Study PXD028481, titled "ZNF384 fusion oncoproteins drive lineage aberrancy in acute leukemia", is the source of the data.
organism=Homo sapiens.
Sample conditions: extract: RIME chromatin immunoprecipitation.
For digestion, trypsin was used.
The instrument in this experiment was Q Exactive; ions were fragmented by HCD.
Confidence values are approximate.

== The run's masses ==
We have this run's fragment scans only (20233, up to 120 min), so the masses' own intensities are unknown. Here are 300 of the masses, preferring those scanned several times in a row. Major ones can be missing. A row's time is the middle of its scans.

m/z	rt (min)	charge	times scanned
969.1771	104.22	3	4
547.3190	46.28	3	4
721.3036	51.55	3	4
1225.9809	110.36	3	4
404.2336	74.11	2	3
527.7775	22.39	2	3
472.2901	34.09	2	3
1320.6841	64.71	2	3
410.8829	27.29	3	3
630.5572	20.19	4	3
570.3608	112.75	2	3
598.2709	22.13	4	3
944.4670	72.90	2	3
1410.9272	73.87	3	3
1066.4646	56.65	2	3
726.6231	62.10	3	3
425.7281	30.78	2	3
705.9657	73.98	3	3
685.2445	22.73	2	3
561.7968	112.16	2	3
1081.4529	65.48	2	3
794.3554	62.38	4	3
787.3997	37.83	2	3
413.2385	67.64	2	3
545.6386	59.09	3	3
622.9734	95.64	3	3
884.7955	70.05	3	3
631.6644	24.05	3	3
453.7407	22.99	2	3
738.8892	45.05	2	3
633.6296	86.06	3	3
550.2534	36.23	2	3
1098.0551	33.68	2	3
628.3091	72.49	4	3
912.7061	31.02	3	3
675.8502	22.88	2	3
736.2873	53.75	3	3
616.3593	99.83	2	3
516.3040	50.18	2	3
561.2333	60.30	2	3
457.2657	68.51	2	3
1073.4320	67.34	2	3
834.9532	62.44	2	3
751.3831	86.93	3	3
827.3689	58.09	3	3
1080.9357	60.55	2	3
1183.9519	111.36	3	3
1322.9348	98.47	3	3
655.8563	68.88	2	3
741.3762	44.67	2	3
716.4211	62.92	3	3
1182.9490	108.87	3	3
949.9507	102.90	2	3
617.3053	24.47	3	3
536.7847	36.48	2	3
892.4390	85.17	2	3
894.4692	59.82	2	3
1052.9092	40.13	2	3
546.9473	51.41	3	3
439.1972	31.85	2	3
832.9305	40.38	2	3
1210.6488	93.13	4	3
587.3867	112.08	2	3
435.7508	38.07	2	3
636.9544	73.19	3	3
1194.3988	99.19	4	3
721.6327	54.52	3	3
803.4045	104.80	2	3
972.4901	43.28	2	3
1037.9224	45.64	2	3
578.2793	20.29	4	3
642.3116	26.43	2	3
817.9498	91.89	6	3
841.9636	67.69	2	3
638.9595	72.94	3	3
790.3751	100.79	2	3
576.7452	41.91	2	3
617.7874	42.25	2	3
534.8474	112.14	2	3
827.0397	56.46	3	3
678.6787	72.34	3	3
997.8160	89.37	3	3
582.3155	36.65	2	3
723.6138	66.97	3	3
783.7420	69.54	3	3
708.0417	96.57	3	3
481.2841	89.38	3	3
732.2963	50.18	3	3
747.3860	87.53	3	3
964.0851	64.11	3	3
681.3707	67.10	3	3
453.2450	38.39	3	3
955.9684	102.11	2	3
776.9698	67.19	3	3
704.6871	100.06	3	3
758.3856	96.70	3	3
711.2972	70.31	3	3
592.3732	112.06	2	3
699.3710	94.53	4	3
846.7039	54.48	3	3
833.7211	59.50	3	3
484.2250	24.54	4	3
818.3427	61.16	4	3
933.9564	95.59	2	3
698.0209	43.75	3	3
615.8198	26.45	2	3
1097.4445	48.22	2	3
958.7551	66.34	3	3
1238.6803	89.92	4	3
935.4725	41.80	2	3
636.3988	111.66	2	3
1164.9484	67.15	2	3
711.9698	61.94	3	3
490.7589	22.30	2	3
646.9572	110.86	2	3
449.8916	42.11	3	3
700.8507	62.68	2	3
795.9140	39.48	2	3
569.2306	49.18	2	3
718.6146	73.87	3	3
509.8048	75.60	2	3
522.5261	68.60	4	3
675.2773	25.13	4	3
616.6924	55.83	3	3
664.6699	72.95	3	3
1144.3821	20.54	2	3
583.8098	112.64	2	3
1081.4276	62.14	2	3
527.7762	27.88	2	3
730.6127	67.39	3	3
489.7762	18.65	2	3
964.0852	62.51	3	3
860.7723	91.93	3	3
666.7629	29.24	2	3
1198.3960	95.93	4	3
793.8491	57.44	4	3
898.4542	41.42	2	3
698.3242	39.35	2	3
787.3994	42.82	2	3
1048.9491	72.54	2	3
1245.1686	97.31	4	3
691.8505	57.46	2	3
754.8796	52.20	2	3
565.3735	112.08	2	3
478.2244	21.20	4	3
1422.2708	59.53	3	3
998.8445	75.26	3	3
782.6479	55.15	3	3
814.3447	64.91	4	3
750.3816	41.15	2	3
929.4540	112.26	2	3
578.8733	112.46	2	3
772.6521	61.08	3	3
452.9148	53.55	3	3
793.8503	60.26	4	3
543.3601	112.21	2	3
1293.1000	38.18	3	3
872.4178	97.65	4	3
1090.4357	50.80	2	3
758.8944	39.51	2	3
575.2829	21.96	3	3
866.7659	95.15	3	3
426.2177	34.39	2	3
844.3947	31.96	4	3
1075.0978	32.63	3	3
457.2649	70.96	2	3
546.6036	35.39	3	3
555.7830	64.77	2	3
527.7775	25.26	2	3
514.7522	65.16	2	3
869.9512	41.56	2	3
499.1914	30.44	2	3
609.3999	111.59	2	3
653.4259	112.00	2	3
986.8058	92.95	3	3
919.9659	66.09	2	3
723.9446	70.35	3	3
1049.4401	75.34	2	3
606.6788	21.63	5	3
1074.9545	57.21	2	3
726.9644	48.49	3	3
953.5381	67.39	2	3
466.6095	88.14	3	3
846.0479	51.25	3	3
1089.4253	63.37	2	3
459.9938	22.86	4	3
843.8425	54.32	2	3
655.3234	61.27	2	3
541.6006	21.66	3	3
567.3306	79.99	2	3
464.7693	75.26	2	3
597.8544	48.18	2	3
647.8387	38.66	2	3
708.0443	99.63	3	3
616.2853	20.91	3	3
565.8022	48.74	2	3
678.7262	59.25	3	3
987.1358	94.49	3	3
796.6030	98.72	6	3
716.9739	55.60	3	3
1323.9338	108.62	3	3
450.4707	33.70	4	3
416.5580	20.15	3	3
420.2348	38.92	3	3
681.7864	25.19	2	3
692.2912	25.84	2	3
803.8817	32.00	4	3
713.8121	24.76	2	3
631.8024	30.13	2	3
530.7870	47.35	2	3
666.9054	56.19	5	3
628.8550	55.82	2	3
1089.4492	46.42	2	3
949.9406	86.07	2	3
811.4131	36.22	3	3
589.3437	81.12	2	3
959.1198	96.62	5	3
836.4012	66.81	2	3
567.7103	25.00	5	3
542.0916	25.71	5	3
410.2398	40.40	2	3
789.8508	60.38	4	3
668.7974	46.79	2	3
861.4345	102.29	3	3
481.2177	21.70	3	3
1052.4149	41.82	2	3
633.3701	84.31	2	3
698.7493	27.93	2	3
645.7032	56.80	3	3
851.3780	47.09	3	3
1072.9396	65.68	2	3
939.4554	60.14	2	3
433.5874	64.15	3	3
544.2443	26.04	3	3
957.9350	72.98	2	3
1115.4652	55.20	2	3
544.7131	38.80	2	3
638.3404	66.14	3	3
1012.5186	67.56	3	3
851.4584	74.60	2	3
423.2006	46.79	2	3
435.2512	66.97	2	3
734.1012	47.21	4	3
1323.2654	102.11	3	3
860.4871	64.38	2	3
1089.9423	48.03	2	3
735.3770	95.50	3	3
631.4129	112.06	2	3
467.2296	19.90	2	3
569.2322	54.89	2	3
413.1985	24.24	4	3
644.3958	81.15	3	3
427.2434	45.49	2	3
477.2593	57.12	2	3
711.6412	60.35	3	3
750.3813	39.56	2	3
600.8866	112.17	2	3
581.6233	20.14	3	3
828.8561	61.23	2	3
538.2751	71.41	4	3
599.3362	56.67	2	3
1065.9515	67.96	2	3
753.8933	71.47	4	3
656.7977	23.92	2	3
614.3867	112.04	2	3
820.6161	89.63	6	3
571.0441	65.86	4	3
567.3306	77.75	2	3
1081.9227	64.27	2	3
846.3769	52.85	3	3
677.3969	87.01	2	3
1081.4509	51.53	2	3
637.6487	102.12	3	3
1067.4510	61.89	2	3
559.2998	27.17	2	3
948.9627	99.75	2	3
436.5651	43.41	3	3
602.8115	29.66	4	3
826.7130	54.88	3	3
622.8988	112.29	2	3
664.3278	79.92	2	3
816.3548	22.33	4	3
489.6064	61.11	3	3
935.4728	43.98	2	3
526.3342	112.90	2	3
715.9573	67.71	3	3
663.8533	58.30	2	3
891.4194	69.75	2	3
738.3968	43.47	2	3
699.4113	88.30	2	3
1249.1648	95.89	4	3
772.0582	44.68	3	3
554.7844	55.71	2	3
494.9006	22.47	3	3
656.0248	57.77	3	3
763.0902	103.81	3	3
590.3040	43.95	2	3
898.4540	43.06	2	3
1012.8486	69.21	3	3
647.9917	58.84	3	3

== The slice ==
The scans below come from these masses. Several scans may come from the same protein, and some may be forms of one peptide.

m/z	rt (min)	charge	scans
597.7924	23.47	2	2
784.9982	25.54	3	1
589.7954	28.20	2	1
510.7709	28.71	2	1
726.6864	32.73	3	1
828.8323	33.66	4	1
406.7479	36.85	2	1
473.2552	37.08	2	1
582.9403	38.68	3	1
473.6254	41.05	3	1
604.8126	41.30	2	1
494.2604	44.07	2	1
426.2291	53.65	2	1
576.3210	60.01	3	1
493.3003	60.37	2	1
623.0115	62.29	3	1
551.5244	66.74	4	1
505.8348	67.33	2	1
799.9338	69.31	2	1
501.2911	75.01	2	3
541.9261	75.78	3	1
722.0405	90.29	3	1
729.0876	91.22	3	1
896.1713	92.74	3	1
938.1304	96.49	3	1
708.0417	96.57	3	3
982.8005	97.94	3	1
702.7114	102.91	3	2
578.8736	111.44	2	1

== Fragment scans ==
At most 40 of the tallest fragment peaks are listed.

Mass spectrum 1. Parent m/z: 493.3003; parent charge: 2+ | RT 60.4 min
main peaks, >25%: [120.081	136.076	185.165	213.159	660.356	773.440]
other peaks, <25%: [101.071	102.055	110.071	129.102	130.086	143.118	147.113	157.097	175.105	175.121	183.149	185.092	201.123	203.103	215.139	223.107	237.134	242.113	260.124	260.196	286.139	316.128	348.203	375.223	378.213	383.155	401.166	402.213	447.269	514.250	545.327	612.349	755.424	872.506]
Annotation: 147.113 -> y1+, 260.196 -> y2+, 375.223 -> y3+, 545.327 -> y5+, 660.356 -> y6+, 773.440 -> y7+, 872.506 -> y8+, 213.159 -> b2+, 129.102 -> y1-H2O+, 130.086 -> y1-NH3+, 755.424 -> y7-H2O+, 185.165 -> a2+, 286.139 -> LN(+0.98)G internal, 401.166 -> N(+0.98)GID internal
Potential peptides:
1. IVLN(+0.98)GIDLK, probability 0.99

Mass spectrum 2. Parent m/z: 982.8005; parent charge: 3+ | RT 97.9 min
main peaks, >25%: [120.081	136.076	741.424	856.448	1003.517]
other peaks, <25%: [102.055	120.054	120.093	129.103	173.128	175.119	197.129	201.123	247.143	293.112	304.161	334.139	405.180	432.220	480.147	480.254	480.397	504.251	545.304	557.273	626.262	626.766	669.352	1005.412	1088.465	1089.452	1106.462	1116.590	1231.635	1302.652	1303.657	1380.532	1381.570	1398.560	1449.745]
Annotation: 175.119 -> y1+, 304.161 -> y2+, 432.220 -> y3+, 545.304 -> y4+, 741.424 -> y6+, 856.448 -> y7+, 1003.517 -> y8+, 1116.590 -> y9+, 1231.635 -> y10+, 1302.652 -> y11+, 1449.745 -> y12+, 201.123 -> b2+, 405.180 -> b4+, 504.251 -> b5+, 1005.412 -> b10+, 1106.462 -> b11+, 1398.560 -> b13+, 557.273 -> b6-H2O+, 1088.465 -> b11-H2O+, 173.128 -> a2+, 197.129 -> PV internal, 247.143 -> VF internal, 293.112 -> YE internal, 334.139 -> FAD internal, 102.055 -> imm E, 120.081 -> imm F, 136.076 -> imm Y, 1303.657 -> y11+ isotope
Potential peptides:
1. TVGM(+15.99)VAGDEETYEVFADLFDPVIQER, probability 0.99

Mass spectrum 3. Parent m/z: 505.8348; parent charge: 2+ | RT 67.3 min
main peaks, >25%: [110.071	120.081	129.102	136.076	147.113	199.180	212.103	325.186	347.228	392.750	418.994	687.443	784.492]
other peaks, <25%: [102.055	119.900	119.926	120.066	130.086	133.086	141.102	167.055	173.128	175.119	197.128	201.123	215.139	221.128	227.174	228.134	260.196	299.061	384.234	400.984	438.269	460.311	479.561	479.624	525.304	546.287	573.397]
Annotation: 147.113 -> y1+, 260.196 -> y2+, 347.228 -> y3+, 460.311 -> y4+, 573.397 -> y5+, 687.443 -> y6+, 784.492 -> y7+, 392.750 -> y7++, 227.174 -> b2+, 438.269 -> b4+, 129.102 -> y1-H2O+, 130.086 -> y1-NH3+, 384.234 -> y7-NH3++, 199.180 -> a2+, 173.128 -> LS-CO internal, 201.123 -> LS internal, 212.103 -> PN internal, 228.134 -> NL internal, 325.186 -> LPN internal, 525.304 -> PNLLS internal
Potential peptides:
1. LLPNLLSLK, probability 0.99

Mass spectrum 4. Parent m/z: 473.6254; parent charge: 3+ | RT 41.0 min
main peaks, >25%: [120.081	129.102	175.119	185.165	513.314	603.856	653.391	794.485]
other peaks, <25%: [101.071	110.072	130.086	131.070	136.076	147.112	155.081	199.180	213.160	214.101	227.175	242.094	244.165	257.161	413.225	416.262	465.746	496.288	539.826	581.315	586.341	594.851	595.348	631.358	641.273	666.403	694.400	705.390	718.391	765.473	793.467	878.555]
Annotation: 175.119 -> y1+, 416.262 -> y4+, 513.314 -> y5+, 257.161 -> y5++, 794.485 -> y8+, 539.826 -> y10++, 603.856 -> y11++, 653.391 -> y12++, 213.160 -> b2+, 793.467 -> b7+, 496.288 -> y5-NH3+, 595.348 -> y11-NH3++, 185.165 -> a2+, 765.473 -> a7+, 155.081 -> PG internal, 413.225 -> QQR internal, 101.071 -> imm Q
Potential peptides:
1. LVQQRPALPGLAR, probability 0.99

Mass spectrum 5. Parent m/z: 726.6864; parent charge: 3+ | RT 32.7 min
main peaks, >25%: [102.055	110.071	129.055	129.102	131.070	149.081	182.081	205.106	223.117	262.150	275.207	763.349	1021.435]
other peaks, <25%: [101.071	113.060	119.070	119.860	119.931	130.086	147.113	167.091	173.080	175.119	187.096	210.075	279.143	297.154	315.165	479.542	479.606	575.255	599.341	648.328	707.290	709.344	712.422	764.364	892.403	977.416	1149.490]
Annotation: 147.113 -> y1+, 275.207 -> y2+, 648.328 -> y6+, 763.349 -> y7+, 892.403 -> y8+, 1021.435 -> y9+, 1149.490 -> y11+, 575.255 -> y11++, 599.341 -> b5+, 712.422 -> b6+, 129.102 -> y1-H2O+, 130.086 -> y1-NH3+, 102.055 -> imm E
Potential peptides:
1. KLEEVLSTEGAEEN(+0.98)GNSDKK, probability 0.90

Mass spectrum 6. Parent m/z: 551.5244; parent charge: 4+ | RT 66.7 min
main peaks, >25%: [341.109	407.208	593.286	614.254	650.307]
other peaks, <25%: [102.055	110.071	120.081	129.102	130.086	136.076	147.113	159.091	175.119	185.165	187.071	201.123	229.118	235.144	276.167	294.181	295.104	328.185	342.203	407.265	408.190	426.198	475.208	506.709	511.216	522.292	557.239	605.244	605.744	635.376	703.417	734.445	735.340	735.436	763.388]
Annotation: 147.113 -> y1+, 294.181 -> y2+, 407.265 -> y3+, 522.292 -> y4+, 635.376 -> y5+, 734.445 -> y6+, 475.208 -> b9++, 614.254 -> b11++, 129.102 -> y1-H2O+, 130.086 -> y1-NH3+, 605.244 -> b11-H2O++, 605.744 -> b11-NH3++, 328.185 -> VID internal, 342.203 -> LEV internal, 102.055 -> imm E, 110.071 -> imm H, 120.081 -> imm F, 136.076 -> imm Y
Potential peptides:
1. N(+0.98)THATTHNAYDLEVIDIFK, probability 0.40
2. NTHATTHN(+0.98)AYDLEVIDIFK, probability 0.40
The site of the modification is ambiguous.

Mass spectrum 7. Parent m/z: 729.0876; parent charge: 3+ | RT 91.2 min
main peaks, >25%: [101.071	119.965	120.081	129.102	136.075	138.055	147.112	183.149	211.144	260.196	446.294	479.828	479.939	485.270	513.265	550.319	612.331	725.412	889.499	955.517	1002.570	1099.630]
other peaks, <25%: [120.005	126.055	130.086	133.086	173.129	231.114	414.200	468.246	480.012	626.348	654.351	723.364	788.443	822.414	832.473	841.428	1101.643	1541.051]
Annotation: 147.112 -> y1+, 260.196 -> y2+, 446.294 -> y4+, 788.443 -> y7+, 889.499 -> y8+, 1002.570 -> y9+, 1099.630 -> y10+, 550.319 -> y10++, 414.200 -> b4+, 513.265 -> b5+, 626.348 -> b6+, 725.412 -> b7+, 129.102 -> y1-H2O+, 130.086 -> y1-NH3+, 955.517 -> b9-H2O+, 485.270 -> a5+, 183.149 -> LP-CO internal, 211.144 -> LP internal, 101.071 -> imm Q, 120.081 -> imm F
Potential peptides:
1. LN(+0.98)GQVLVFTLPLTDQVSVIK, probability 0.98

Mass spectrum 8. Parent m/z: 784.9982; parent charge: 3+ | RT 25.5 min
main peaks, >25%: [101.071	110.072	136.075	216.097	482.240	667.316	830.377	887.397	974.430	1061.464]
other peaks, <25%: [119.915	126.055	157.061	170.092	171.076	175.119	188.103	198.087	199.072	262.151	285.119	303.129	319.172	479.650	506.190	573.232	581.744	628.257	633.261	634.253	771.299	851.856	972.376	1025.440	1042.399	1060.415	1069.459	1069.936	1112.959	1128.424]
Annotation: 175.119 -> y1+, 262.151 -> y2+, 319.172 -> y3+, 482.240 -> y4+, 667.316 -> y6+, 830.377 -> y7+, 887.397 -> y8+, 974.430 -> y9+, 1061.464 -> y10+, 851.856 -> y17++, 1112.959 -> y22++, 216.097 -> b2+, 303.129 -> b3+, 198.087 -> b2-H2O+, 199.072 -> b2-NH3+, 285.119 -> b3-H2O+, 506.190 -> b5-NH3+, 633.261 -> b6-H2O+, 634.253 -> b6-NH3+, 771.299 -> b7-NH3+, 972.376 -> b10-NH3+, 573.232 -> b12-H2O++, 101.071 -> a1+, 188.103 -> a2+, 110.072 -> imm H, 136.075 -> imm Y
Potential peptides:
1. QSSYGQHGSGSSQ(+0.98)SSGYGQYGSR, probability 0.65
2. QSSYGQHGSGSSQSSGYGQYGSR isolated at M+1, probability 0.20
Deamidation and a 13C precursor both add about 1 Da.

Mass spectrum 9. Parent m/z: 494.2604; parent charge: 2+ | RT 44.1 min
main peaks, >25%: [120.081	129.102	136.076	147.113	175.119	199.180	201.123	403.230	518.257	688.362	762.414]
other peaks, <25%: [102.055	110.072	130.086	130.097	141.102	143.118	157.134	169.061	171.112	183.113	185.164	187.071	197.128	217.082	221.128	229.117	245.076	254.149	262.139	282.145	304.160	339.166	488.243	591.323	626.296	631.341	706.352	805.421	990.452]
Annotation: 175.119 -> y1+, 304.160 -> y2+, 403.230 -> y3+, 518.257 -> y4+, 631.341 -> y5+, 688.362 -> y6+, 187.071 -> b2+, 169.061 -> b2-H2O+, 282.145 -> b3-H2O+, 339.166 -> b4-H2O+, 102.055 -> a1+
Potential peptides:
1. EGLGLDVER, probability 0.99

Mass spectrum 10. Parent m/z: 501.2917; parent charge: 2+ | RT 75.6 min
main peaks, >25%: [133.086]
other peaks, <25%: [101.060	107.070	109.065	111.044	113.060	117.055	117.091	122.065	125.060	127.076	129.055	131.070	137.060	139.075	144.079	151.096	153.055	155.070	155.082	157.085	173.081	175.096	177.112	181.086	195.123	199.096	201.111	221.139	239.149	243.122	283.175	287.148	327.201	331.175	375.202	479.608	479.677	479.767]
Annotation: -
Potential peptides: unidentified

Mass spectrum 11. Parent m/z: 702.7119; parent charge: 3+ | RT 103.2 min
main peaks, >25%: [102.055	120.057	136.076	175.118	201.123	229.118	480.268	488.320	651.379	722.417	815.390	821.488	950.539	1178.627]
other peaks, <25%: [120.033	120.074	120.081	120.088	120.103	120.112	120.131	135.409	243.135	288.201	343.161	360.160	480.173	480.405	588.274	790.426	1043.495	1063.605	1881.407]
Annotation: 175.118 -> y1+, 288.201 -> y2+, 488.320 -> y4+, 651.379 -> y5+, 722.417 -> y6+, 821.488 -> y7+, 950.539 -> y8+, 1063.605 -> y9+, 1178.627 -> y10+, 229.118 -> b2+, 360.160 -> b3+, 588.274 -> b5+, 815.390 -> b7+, 1043.495 -> b9+, 201.123 -> a2+, 243.135 -> IE internal, 343.161 -> LDN internal, 102.055 -> imm E, 136.076 -> imm Y
Potential peptides:
1. VEMLDNLLDIEVAYSLLR, probability 0.99

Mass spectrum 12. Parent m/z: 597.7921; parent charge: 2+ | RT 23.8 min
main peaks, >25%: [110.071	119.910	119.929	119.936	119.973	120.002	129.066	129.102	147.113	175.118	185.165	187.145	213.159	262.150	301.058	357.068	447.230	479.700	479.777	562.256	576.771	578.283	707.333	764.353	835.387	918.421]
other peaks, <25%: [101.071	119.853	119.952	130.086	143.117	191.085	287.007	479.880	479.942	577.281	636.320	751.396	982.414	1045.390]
Annotation: 175.118 -> y1+, 262.150 -> y2+, 578.283 -> y5+, 707.333 -> y6+, 764.353 -> y7+, 835.387 -> y8+, 982.414 -> y9+, 213.159 -> b2+, 918.421 -> y9-CH4SO+, 185.165 -> a2+
Potential peptides:
1. LVM(+15.99)AGETTNSR, probability 0.99

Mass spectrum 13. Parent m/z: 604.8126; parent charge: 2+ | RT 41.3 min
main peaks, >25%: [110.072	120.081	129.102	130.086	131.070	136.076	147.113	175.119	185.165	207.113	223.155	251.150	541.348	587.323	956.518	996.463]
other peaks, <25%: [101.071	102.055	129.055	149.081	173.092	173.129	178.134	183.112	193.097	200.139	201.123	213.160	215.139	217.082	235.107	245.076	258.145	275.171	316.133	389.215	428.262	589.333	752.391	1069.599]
Annotation: 147.113 -> y1+, 275.171 -> y3+, 389.215 -> y4+, 589.333 -> y6+, 752.391 -> y7+, 996.463 -> y9+, 213.160 -> b2+, 129.102 -> y1-H2O+, 130.086 -> y1-NH3+, 258.145 -> y3-NH3+, 185.165 -> a2+, 102.055 -> imm E, 136.076 -> imm Y
Potential peptides:
1. LVDEYSLNAGK, probability 0.99

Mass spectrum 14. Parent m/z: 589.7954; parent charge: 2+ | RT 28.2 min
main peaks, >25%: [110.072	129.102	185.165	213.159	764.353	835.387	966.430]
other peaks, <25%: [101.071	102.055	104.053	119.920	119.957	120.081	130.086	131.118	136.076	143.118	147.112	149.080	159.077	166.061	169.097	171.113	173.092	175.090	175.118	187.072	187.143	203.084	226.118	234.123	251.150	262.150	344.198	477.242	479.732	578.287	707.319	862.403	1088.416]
Relative to scan 12, the neutral mass is about 15.99 Da lighter. Recurring here: that scan's b2+, y1+, y2+, y5+, y6+, y7+ and y8+. Shifted by that mass: that scan's y9+ to 966.430.
Annotation: 175.118 -> y1+, 262.150 -> y2+, 477.242 -> y4+, 578.287 -> y5+, 707.319 -> y6+, 764.353 -> y7+, 835.387 -> y8+, 966.430 -> y9+, 213.159 -> b2+, 344.198 -> b3+, 185.165 -> a2+, 159.077 -> GE-CO internal, 175.090 -> MA-CO internal, 187.072 -> GE internal, 203.084 -> MA internal, 102.055 -> imm E, 104.053 -> imm M
Potential peptides:
1. LVMAGETTNSR, probability 0.99

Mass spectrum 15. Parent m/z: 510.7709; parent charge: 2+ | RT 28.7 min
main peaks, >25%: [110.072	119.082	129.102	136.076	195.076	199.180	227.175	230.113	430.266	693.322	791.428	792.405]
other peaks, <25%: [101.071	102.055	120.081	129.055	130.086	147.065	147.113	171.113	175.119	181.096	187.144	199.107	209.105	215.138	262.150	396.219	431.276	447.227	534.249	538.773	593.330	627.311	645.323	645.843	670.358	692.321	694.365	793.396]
Annotation: 147.113 -> y1+, 430.266 -> y4+, 593.330 -> y5+, 791.428 -> y7+, 396.219 -> y7++, 230.113 -> b2+, 129.102 -> y1-H2O+, 130.086 -> y1-NH3+, 447.227 -> YPSV internal, 645.323 -> PTYPSV internal, 101.071 -> imm Q, 136.076 -> imm Y
Potential peptides:
1. TQPTYPSVK, probability 0.99

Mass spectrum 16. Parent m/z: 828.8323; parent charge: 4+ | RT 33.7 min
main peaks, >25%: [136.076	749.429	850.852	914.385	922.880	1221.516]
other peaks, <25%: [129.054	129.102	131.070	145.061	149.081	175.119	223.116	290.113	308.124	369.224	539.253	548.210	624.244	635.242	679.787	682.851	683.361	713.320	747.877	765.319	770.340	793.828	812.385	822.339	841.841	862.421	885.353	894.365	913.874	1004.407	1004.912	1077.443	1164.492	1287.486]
Annotation: 175.119 -> y1+, 539.253 -> y5+, 713.320 -> y7+, 770.340 -> y8+, 914.385 -> y10+, 1077.443 -> y11+, 1164.492 -> y12+, 1221.516 -> y13+, 679.787 -> y14++, 765.319 -> y17++, 793.828 -> y18++, 822.339 -> y19++, 850.852 -> y20++, 894.365 -> y21++, 922.880 -> y22++, 1004.407 -> y23++, 145.061 -> b2+, 308.124 -> b3+, 841.841 -> y20-H2O++, 913.874 -> y22-H2O++, 290.113 -> b3-H2O+, 548.210 -> b7-H2O+, 635.242 -> b8-H2O+, 1287.486 -> b16-H2O+, 136.076 -> imm Y, 1004.912 -> y23++ isotope
Potential peptides:
1. GSYGSGGSSYGSGGGSYGSGGGGGGHGSYGSGSSSGGYR, probability 0.90

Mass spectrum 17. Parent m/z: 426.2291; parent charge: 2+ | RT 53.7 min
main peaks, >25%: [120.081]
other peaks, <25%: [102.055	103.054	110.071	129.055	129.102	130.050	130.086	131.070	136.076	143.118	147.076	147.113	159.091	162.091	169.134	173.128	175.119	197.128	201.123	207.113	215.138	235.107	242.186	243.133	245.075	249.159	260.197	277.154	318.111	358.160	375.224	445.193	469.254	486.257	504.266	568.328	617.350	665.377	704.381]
Annotation: 147.113 -> y1+, 260.197 -> y2+, 375.224 -> y3+, 504.266 -> y4+, 617.350 -> y5+, 704.381 -> y6+, 235.107 -> b2+, 129.102 -> y1-H2O+, 130.086 -> y1-NH3+, 242.186 -> y2-H2O+, 486.257 -> y4-H2O+, 207.113 -> a2+, 173.128 -> SI-CO internal, 201.123 -> SI internal, 215.138 -> IE-CO internal, 243.133 -> IE internal, 245.075 -> ED internal, 358.160 -> IED internal, 445.193 -> SIED internal, 102.055 -> imm E, 120.081 -> imm F
Potential peptides:
1. FSIEDLK, probability 0.90

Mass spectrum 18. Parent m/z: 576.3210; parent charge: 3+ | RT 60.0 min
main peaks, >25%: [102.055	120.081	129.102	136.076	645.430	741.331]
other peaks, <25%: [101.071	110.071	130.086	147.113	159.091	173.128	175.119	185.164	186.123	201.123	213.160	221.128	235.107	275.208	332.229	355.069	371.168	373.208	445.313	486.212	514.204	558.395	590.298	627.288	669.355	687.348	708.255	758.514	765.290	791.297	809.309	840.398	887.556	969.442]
Annotation: 147.113 -> y1+, 275.208 -> y2+, 332.229 -> y3+, 445.313 -> y4+, 558.395 -> y5+, 645.430 -> y6+, 758.514 -> y7+, 887.556 -> y8+, 514.204 -> b4+, 627.288 -> b5+, 741.331 -> b6+, 371.168 -> b6++, 840.398 -> b7+, 969.442 -> b8+, 129.102 -> y1-H2O+, 130.086 -> y1-NH3+, 235.107 -> a2+, 486.212 -> a4+, 173.128 -> LS-CO internal, 186.123 -> GK internal, 201.123 -> LS internal, 102.055 -> imm E, 110.071 -> imm H, 120.081 -> imm F
Potential peptides:
1. DFNHINVELSLLGKK, probability 0.99

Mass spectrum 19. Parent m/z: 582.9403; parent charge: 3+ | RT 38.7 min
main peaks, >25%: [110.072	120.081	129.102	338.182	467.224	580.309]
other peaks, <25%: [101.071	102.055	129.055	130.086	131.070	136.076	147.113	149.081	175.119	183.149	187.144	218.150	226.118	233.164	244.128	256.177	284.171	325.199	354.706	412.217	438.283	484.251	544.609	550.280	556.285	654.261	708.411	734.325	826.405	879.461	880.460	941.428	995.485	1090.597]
Annotation: 147.113 -> y1+, 284.171 -> y2+, 708.411 -> y6+, 354.706 -> y6++, 412.217 -> y7++, 880.460 -> y8+, 995.485 -> y9+, 129.102 -> y1-H2O+, 130.086 -> y1-NH3+, 734.325 -> b6-H2O+, 102.055 -> imm E, 110.072 -> imm H, 136.076 -> imm Y
Potential peptides:
1. RETDYSDGDPLDVHK, probability 0.90

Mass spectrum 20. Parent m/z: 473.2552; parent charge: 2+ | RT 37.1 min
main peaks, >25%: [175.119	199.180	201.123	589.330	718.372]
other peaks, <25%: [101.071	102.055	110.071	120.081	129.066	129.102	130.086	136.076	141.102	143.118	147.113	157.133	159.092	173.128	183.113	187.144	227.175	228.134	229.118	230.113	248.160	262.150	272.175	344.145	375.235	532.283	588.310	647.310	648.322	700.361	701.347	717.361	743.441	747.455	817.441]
Annotation: 175.119 -> y1+, 262.150 -> y2+, 375.235 -> y3+, 589.330 -> y5+, 718.372 -> y6+, 817.441 -> y7+, 129.066 -> b2+, 228.134 -> b3+, 700.361 -> y6-H2O+, 701.347 -> y6-NH3+, 101.071 -> a2+, 173.128 -> IS-CO internal, 183.113 -> IS-H2O internal, 201.123 -> IS internal, 229.118 -> VE internal, 344.145 -> VED internal, 102.055 -> imm E
Potential peptides:
1. GAVEDVISR, probability 0.99

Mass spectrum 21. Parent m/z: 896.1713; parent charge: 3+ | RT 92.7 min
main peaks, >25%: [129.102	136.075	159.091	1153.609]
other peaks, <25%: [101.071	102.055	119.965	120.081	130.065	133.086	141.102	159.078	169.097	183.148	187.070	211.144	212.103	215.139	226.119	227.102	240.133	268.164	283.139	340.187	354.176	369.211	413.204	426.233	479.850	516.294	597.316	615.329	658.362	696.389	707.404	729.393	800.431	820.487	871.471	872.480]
Annotation: 516.294 -> y6+, 658.362 -> y8+, 729.393 -> y9+, 800.431 -> y10+, 871.471 -> y11+, 1153.609 -> y14+, 615.329 -> b6+, 413.204 -> b4-H2O+, 597.316 -> b6-H2O+, 696.389 -> b7-H2O+, 102.055 -> a1+, 226.119 -> PGA internal, 268.164 -> AVP internal, 283.139 -> PNA internal, 354.176 -> PNAA internal, 369.211 -> ALSP internal, 426.233 -> PGALS internal, 872.480 -> y11+ isotope
Potential peptides:
1. ETSLLAVPGALSPLAIPNAAAAAAAAAAGR, probability 0.60

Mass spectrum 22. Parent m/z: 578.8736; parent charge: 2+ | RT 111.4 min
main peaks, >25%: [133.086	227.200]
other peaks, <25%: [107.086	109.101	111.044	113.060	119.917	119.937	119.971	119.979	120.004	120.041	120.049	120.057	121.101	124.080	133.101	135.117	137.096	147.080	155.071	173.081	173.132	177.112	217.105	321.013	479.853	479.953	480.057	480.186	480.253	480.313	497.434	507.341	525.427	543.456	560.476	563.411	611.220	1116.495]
Annotation: -
Potential peptides: not identified

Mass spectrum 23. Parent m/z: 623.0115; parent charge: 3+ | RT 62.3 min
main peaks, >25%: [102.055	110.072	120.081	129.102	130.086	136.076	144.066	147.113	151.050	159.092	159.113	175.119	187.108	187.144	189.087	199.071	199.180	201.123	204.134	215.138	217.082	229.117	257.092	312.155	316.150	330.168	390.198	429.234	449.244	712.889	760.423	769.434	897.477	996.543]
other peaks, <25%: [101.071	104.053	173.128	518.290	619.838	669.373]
Annotation: 147.113 -> y1+, 204.134 -> y2+, 390.198 -> y4+, 518.290 -> y5+, 760.423 -> y7+, 897.477 -> y8+, 449.244 -> y8++, 996.543 -> y9+, 619.838 -> y11++, 669.373 -> y12++, 712.889 -> y13++, 769.434 -> y14++, 217.082 -> b2+, 330.168 -> b3+, 129.102 -> y1-H2O+, 130.086 -> y1-NH3+, 187.108 -> y2-NH3+, 316.150 -> y3-NH3+, 199.071 -> b2-H2O+, 312.155 -> b3-H2O+, 189.087 -> a2+, 173.128 -> LS-CO internal, 187.144 -> TL-CO internal, 201.123 -> LS internal, 215.138 -> TL internal, 229.117 -> VE internal, 429.234 -> LSVE internal, 102.055 -> imm E, 110.072 -> imm H
Potential peptides:
1. DTLLSVEIVHELKGEGK, probability 0.99

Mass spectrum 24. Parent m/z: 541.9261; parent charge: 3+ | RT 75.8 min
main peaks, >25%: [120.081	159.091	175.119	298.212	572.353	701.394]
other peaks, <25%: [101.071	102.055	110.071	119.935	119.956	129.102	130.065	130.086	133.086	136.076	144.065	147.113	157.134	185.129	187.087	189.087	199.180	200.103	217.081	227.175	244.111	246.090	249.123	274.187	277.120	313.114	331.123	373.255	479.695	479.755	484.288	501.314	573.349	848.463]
Annotation: 175.119 -> y1+, 274.187 -> y2+, 373.255 -> y3+, 501.314 -> y4+, 572.353 -> y5+, 701.394 -> y6+, 848.463 -> y7+, 217.081 -> b2+, 331.123 -> b3+, 484.288 -> y4-NH3+, 313.114 -> b3-H2O+, 189.087 -> a2+, 200.103 -> AQ internal, 246.090 -> NM internal, 249.123 -> FE-CO internal, 277.120 -> FE internal, 101.071 -> imm Q, 102.055 -> imm E, 120.081 -> imm F, 159.091 -> imm W
Potential peptides:
1. DTNMGAWFEAQVVR, probability 0.99

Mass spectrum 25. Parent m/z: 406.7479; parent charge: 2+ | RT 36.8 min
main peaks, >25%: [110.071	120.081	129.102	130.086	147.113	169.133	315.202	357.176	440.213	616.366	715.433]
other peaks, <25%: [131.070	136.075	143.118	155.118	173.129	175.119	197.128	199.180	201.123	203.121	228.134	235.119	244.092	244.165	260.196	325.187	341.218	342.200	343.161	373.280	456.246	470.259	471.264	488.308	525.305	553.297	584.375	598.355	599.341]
Annotation: 147.113 -> y1+, 260.196 -> y2+, 373.280 -> y3+, 488.308 -> y4+, 616.366 -> y5+, 715.433 -> y6+, 197.128 -> b2+, 325.187 -> b3+, 440.213 -> b4+, 553.297 -> b5+, 129.102 -> y1-H2O+, 130.086 -> y1-NH3+, 598.355 -> y5-H2O+, 599.341 -> y5-NH3+, 169.133 -> a2+, 525.305 -> a5+, 228.134 -> VQ internal, 244.092 -> QD internal, 342.200 -> DLI internal, 343.161 -> VQD internal, 357.176 -> QDL internal, 456.246 -> VQDL internal, 470.259 -> QDLI internal
Potential peptides:
1. PVQDLIK, probability 0.90

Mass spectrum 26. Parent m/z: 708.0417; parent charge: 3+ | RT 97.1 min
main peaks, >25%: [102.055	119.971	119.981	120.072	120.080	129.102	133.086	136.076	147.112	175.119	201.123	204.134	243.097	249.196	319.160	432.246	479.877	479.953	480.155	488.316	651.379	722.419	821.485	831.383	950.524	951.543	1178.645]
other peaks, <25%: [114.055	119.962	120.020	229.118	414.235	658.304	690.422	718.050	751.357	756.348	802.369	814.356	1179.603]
Against scan 11, the neutral mass is about 15.99 Da heavier. Recurring here: that scan's b2+, y1+, y4+, y5+, y6+, y7+, y8+ and y10+. Moved by the same mass: that scan's b7+ to 831.383.
Annotation: 175.119 -> y1+, 488.316 -> y4+, 651.379 -> y5+, 722.419 -> y6+, 821.485 -> y7+, 950.524 -> y8+, 1178.645 -> y10+, 229.118 -> b2+, 831.383 -> b7+, 814.356 -> b7-NH3+, 201.123 -> a2+, 102.055 -> imm E, 136.076 -> imm Y
Potential peptides:
1. VEM(+15.99)LDNLLDIEVAYSLLR, probability 0.99

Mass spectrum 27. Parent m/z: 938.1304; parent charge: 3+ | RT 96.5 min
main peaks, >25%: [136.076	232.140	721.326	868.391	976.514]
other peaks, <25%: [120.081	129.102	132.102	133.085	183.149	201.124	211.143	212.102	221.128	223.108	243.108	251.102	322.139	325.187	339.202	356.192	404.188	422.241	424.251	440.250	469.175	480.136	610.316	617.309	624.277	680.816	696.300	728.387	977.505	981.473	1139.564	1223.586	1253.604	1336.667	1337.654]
Annotation: 232.140 -> y2+, 404.188 -> y4+, 624.277 -> y6+, 721.326 -> y7+, 868.391 -> y8+, 981.473 -> y9+, 1223.586 -> y11+, 1336.667 -> y12+, 251.102 -> b2+, 322.139 -> b3+, 469.175 -> b4+, 696.300 -> b6+, 223.108 -> a2+, 183.149 -> PL-CO internal, 201.124 -> TV internal, 211.143 -> PL internal, 243.108 -> NQ internal, 339.202 -> QPL internal, 356.192 -> LNQ internal, 440.250 -> PLQT internal, 120.081 -> imm F, 136.076 -> imm Y
Potential peptides:
1. SYAM(+15.99)QVNQPLQTVLNQLFPGYGN(+0.98)GR, probability 0.99

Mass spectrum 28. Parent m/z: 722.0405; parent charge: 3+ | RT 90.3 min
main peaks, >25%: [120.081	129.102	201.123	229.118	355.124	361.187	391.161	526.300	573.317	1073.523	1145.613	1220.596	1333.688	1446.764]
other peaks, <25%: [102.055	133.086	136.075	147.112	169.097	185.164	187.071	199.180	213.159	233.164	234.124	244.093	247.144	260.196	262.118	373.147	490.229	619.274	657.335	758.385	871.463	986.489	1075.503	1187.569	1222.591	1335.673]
Annotation: 147.112 -> y1+, 260.196 -> y2+, 526.300 -> y4+, 657.335 -> y5+, 758.385 -> y6+, 871.463 -> y7+, 986.489 -> y8+, 1073.523 -> y9+, 1220.596 -> y10+, 1333.688 -> y11+, 1446.764 -> y12+, 229.118 -> b2+, 619.274 -> b5+, 129.102 -> y1-H2O+, 201.123 -> a2+, 185.164 -> VI-CO internal, 213.159 -> VI internal, 234.124 -> NF-CO internal, 244.093 -> EN internal, 247.144 -> FV internal, 262.118 -> NF internal, 361.187 -> NFV internal, 391.161 -> ENF internal, 490.229 -> ENFV internal, 102.055 -> imm E, 120.081 -> imm F
Potential peptides:
1. VEENFVILFSDLTMHELK, probability 0.99

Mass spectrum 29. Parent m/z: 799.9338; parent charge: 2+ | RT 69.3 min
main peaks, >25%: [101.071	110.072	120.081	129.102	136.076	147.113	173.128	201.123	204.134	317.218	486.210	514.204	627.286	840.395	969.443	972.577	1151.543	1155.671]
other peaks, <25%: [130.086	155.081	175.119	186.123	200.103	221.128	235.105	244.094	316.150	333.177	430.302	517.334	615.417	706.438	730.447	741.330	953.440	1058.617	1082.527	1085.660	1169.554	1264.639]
Compared with scan 18, this peptide measures about 128.09 Da lighter. Recurring here: that scan's b4+, b5+, b6+, b7+, b8+ and y1+. Shifted by that mass: scan 18's y3+ to 204.134 (y2+ here), y4+ to 317.218 (y3+ here), y5+ to 430.302 (y4+ here), y6+ to 517.334 (y5+ here).
Annotation: 147.113 -> y1+, 204.134 -> y2+, 317.218 -> y3+, 430.302 -> y4+, 517.334 -> y5+, 972.577 -> y9+, 1085.660 -> y10+, 514.204 -> b4+, 627.286 -> b5+, 741.330 -> b6+, 840.395 -> b7+, 969.443 -> b8+, 1082.527 -> b9+, 1169.554 -> b10+, 129.102 -> y1-H2O+, 130.086 -> y1-NH3+, 186.123 -> y2-H2O+, 1151.543 -> b10-H2O+, 1264.639 -> b11-H2O+, 235.105 -> a2+, 486.210 -> a4+, 173.128 -> LS-CO internal, 201.123 -> LS internal, 110.072 -> imm H, 120.081 -> imm F
Potential peptides:
1. DFNHINVELSLLGK, probability 0.99

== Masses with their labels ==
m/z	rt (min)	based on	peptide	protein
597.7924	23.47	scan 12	LVM(+15.99)AGETTNSR	DNMT1
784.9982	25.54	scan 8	QSSYGQHGSGSSQ(+0.98)SSGYGQYGSR (uncertain)	FLG2, a contaminant
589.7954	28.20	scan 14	LVMAGETTNSR	DNMT1
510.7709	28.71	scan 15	TQPTYPSVK	NKRF
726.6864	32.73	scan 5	KLEEVLSTEGAEEN(+0.98)GNSDKK	PPM1G
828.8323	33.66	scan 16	GSYGSGGSSYGSGGGSYGSGGGGGGHGSYGSGSSSGGYR	KRT1 (or a close relative), a contaminant
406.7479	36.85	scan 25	PVQDLIK	-
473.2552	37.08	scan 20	GAVEDVISR	NKRF
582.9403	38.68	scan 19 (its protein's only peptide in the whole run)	RETDYSDGDPLDVHK	KCNMB3 (rests on one peptide)
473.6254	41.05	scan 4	LVQQRPALPGLAR	HEATR3
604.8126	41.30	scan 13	LVDEYSLNAGK	HK1
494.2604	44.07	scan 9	EGLGLDVER	NKRF
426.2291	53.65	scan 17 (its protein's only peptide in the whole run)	FSIEDLK	THYN1 (rests on one peptide)
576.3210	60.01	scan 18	DFNHINVELSLLGKK	RPL9
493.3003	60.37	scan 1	IVLN(+0.98)GIDLK	OGT
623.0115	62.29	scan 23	DTLLSVEIVHELKGEGK	CMTR1
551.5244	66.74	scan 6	N(+0.98)THATTHNAYDLEVIDIFK (site uncertain)	PARP1
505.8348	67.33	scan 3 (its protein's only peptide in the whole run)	LLPNLLSLK	ZNF646 (rests on one peptide)
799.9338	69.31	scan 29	DFNHINVELSLLGK	RPL9
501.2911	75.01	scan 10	unlabelled	-
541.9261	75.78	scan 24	DTNMGAWFEAQVVR	UHRF1
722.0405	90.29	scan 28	VEENFVILFSDLTMHELK	SUPT5H
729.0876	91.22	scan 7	LN(+0.98)GQVLVFTLPLTDQVSVIK	SF3A1
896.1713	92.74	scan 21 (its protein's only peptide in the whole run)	ETSLLAVPGALSPLAIPNAAAAAAAAAAGR (uncertain)	PTBP2, if the peptide is right (rests on one peptide)
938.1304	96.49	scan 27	SYAM(+15.99)QVNQPLQTVLNQLFPGYGN(+0.98)GR	UHRF1
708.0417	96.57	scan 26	VEM(+15.99)LDNLLDIEVAYSLLR	PARP1
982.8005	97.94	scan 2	TVGM(+15.99)VAGDEETYEVFADLFDPVIQER	CKMT1A
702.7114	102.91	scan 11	VEMLDNLLDIEVAYSLLR	PARP1
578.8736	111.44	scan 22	unlabelled	-

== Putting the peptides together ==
- Scans 6, 11 and 26: 2 peptides of Poly [ADP-ribose] polymerase 1 (PARP1, P09874). These scans cover residues 762-779 and 820-838 of its 1014 residues.
- Scans 9, 15 and 20: 3 peptides of NF-kappa-B-repressing factor (NKRF, O15226). These scans cover residues 412-420, 525-533 and 589-597 of its 690 residues.
- Scans 18 and 29: 2 peptides of Large ribosomal subunit protein uL6 (RPL9, P32969). These scans cover residues 37-51 of its 192 residues.
- Scans 24 and 27: 2 peptides of E3 ubiquitin-protein ligase UHRF1 (UHRF1, Q96T88). These scans cover residues 145-158 and 769-793 of its 793 residues.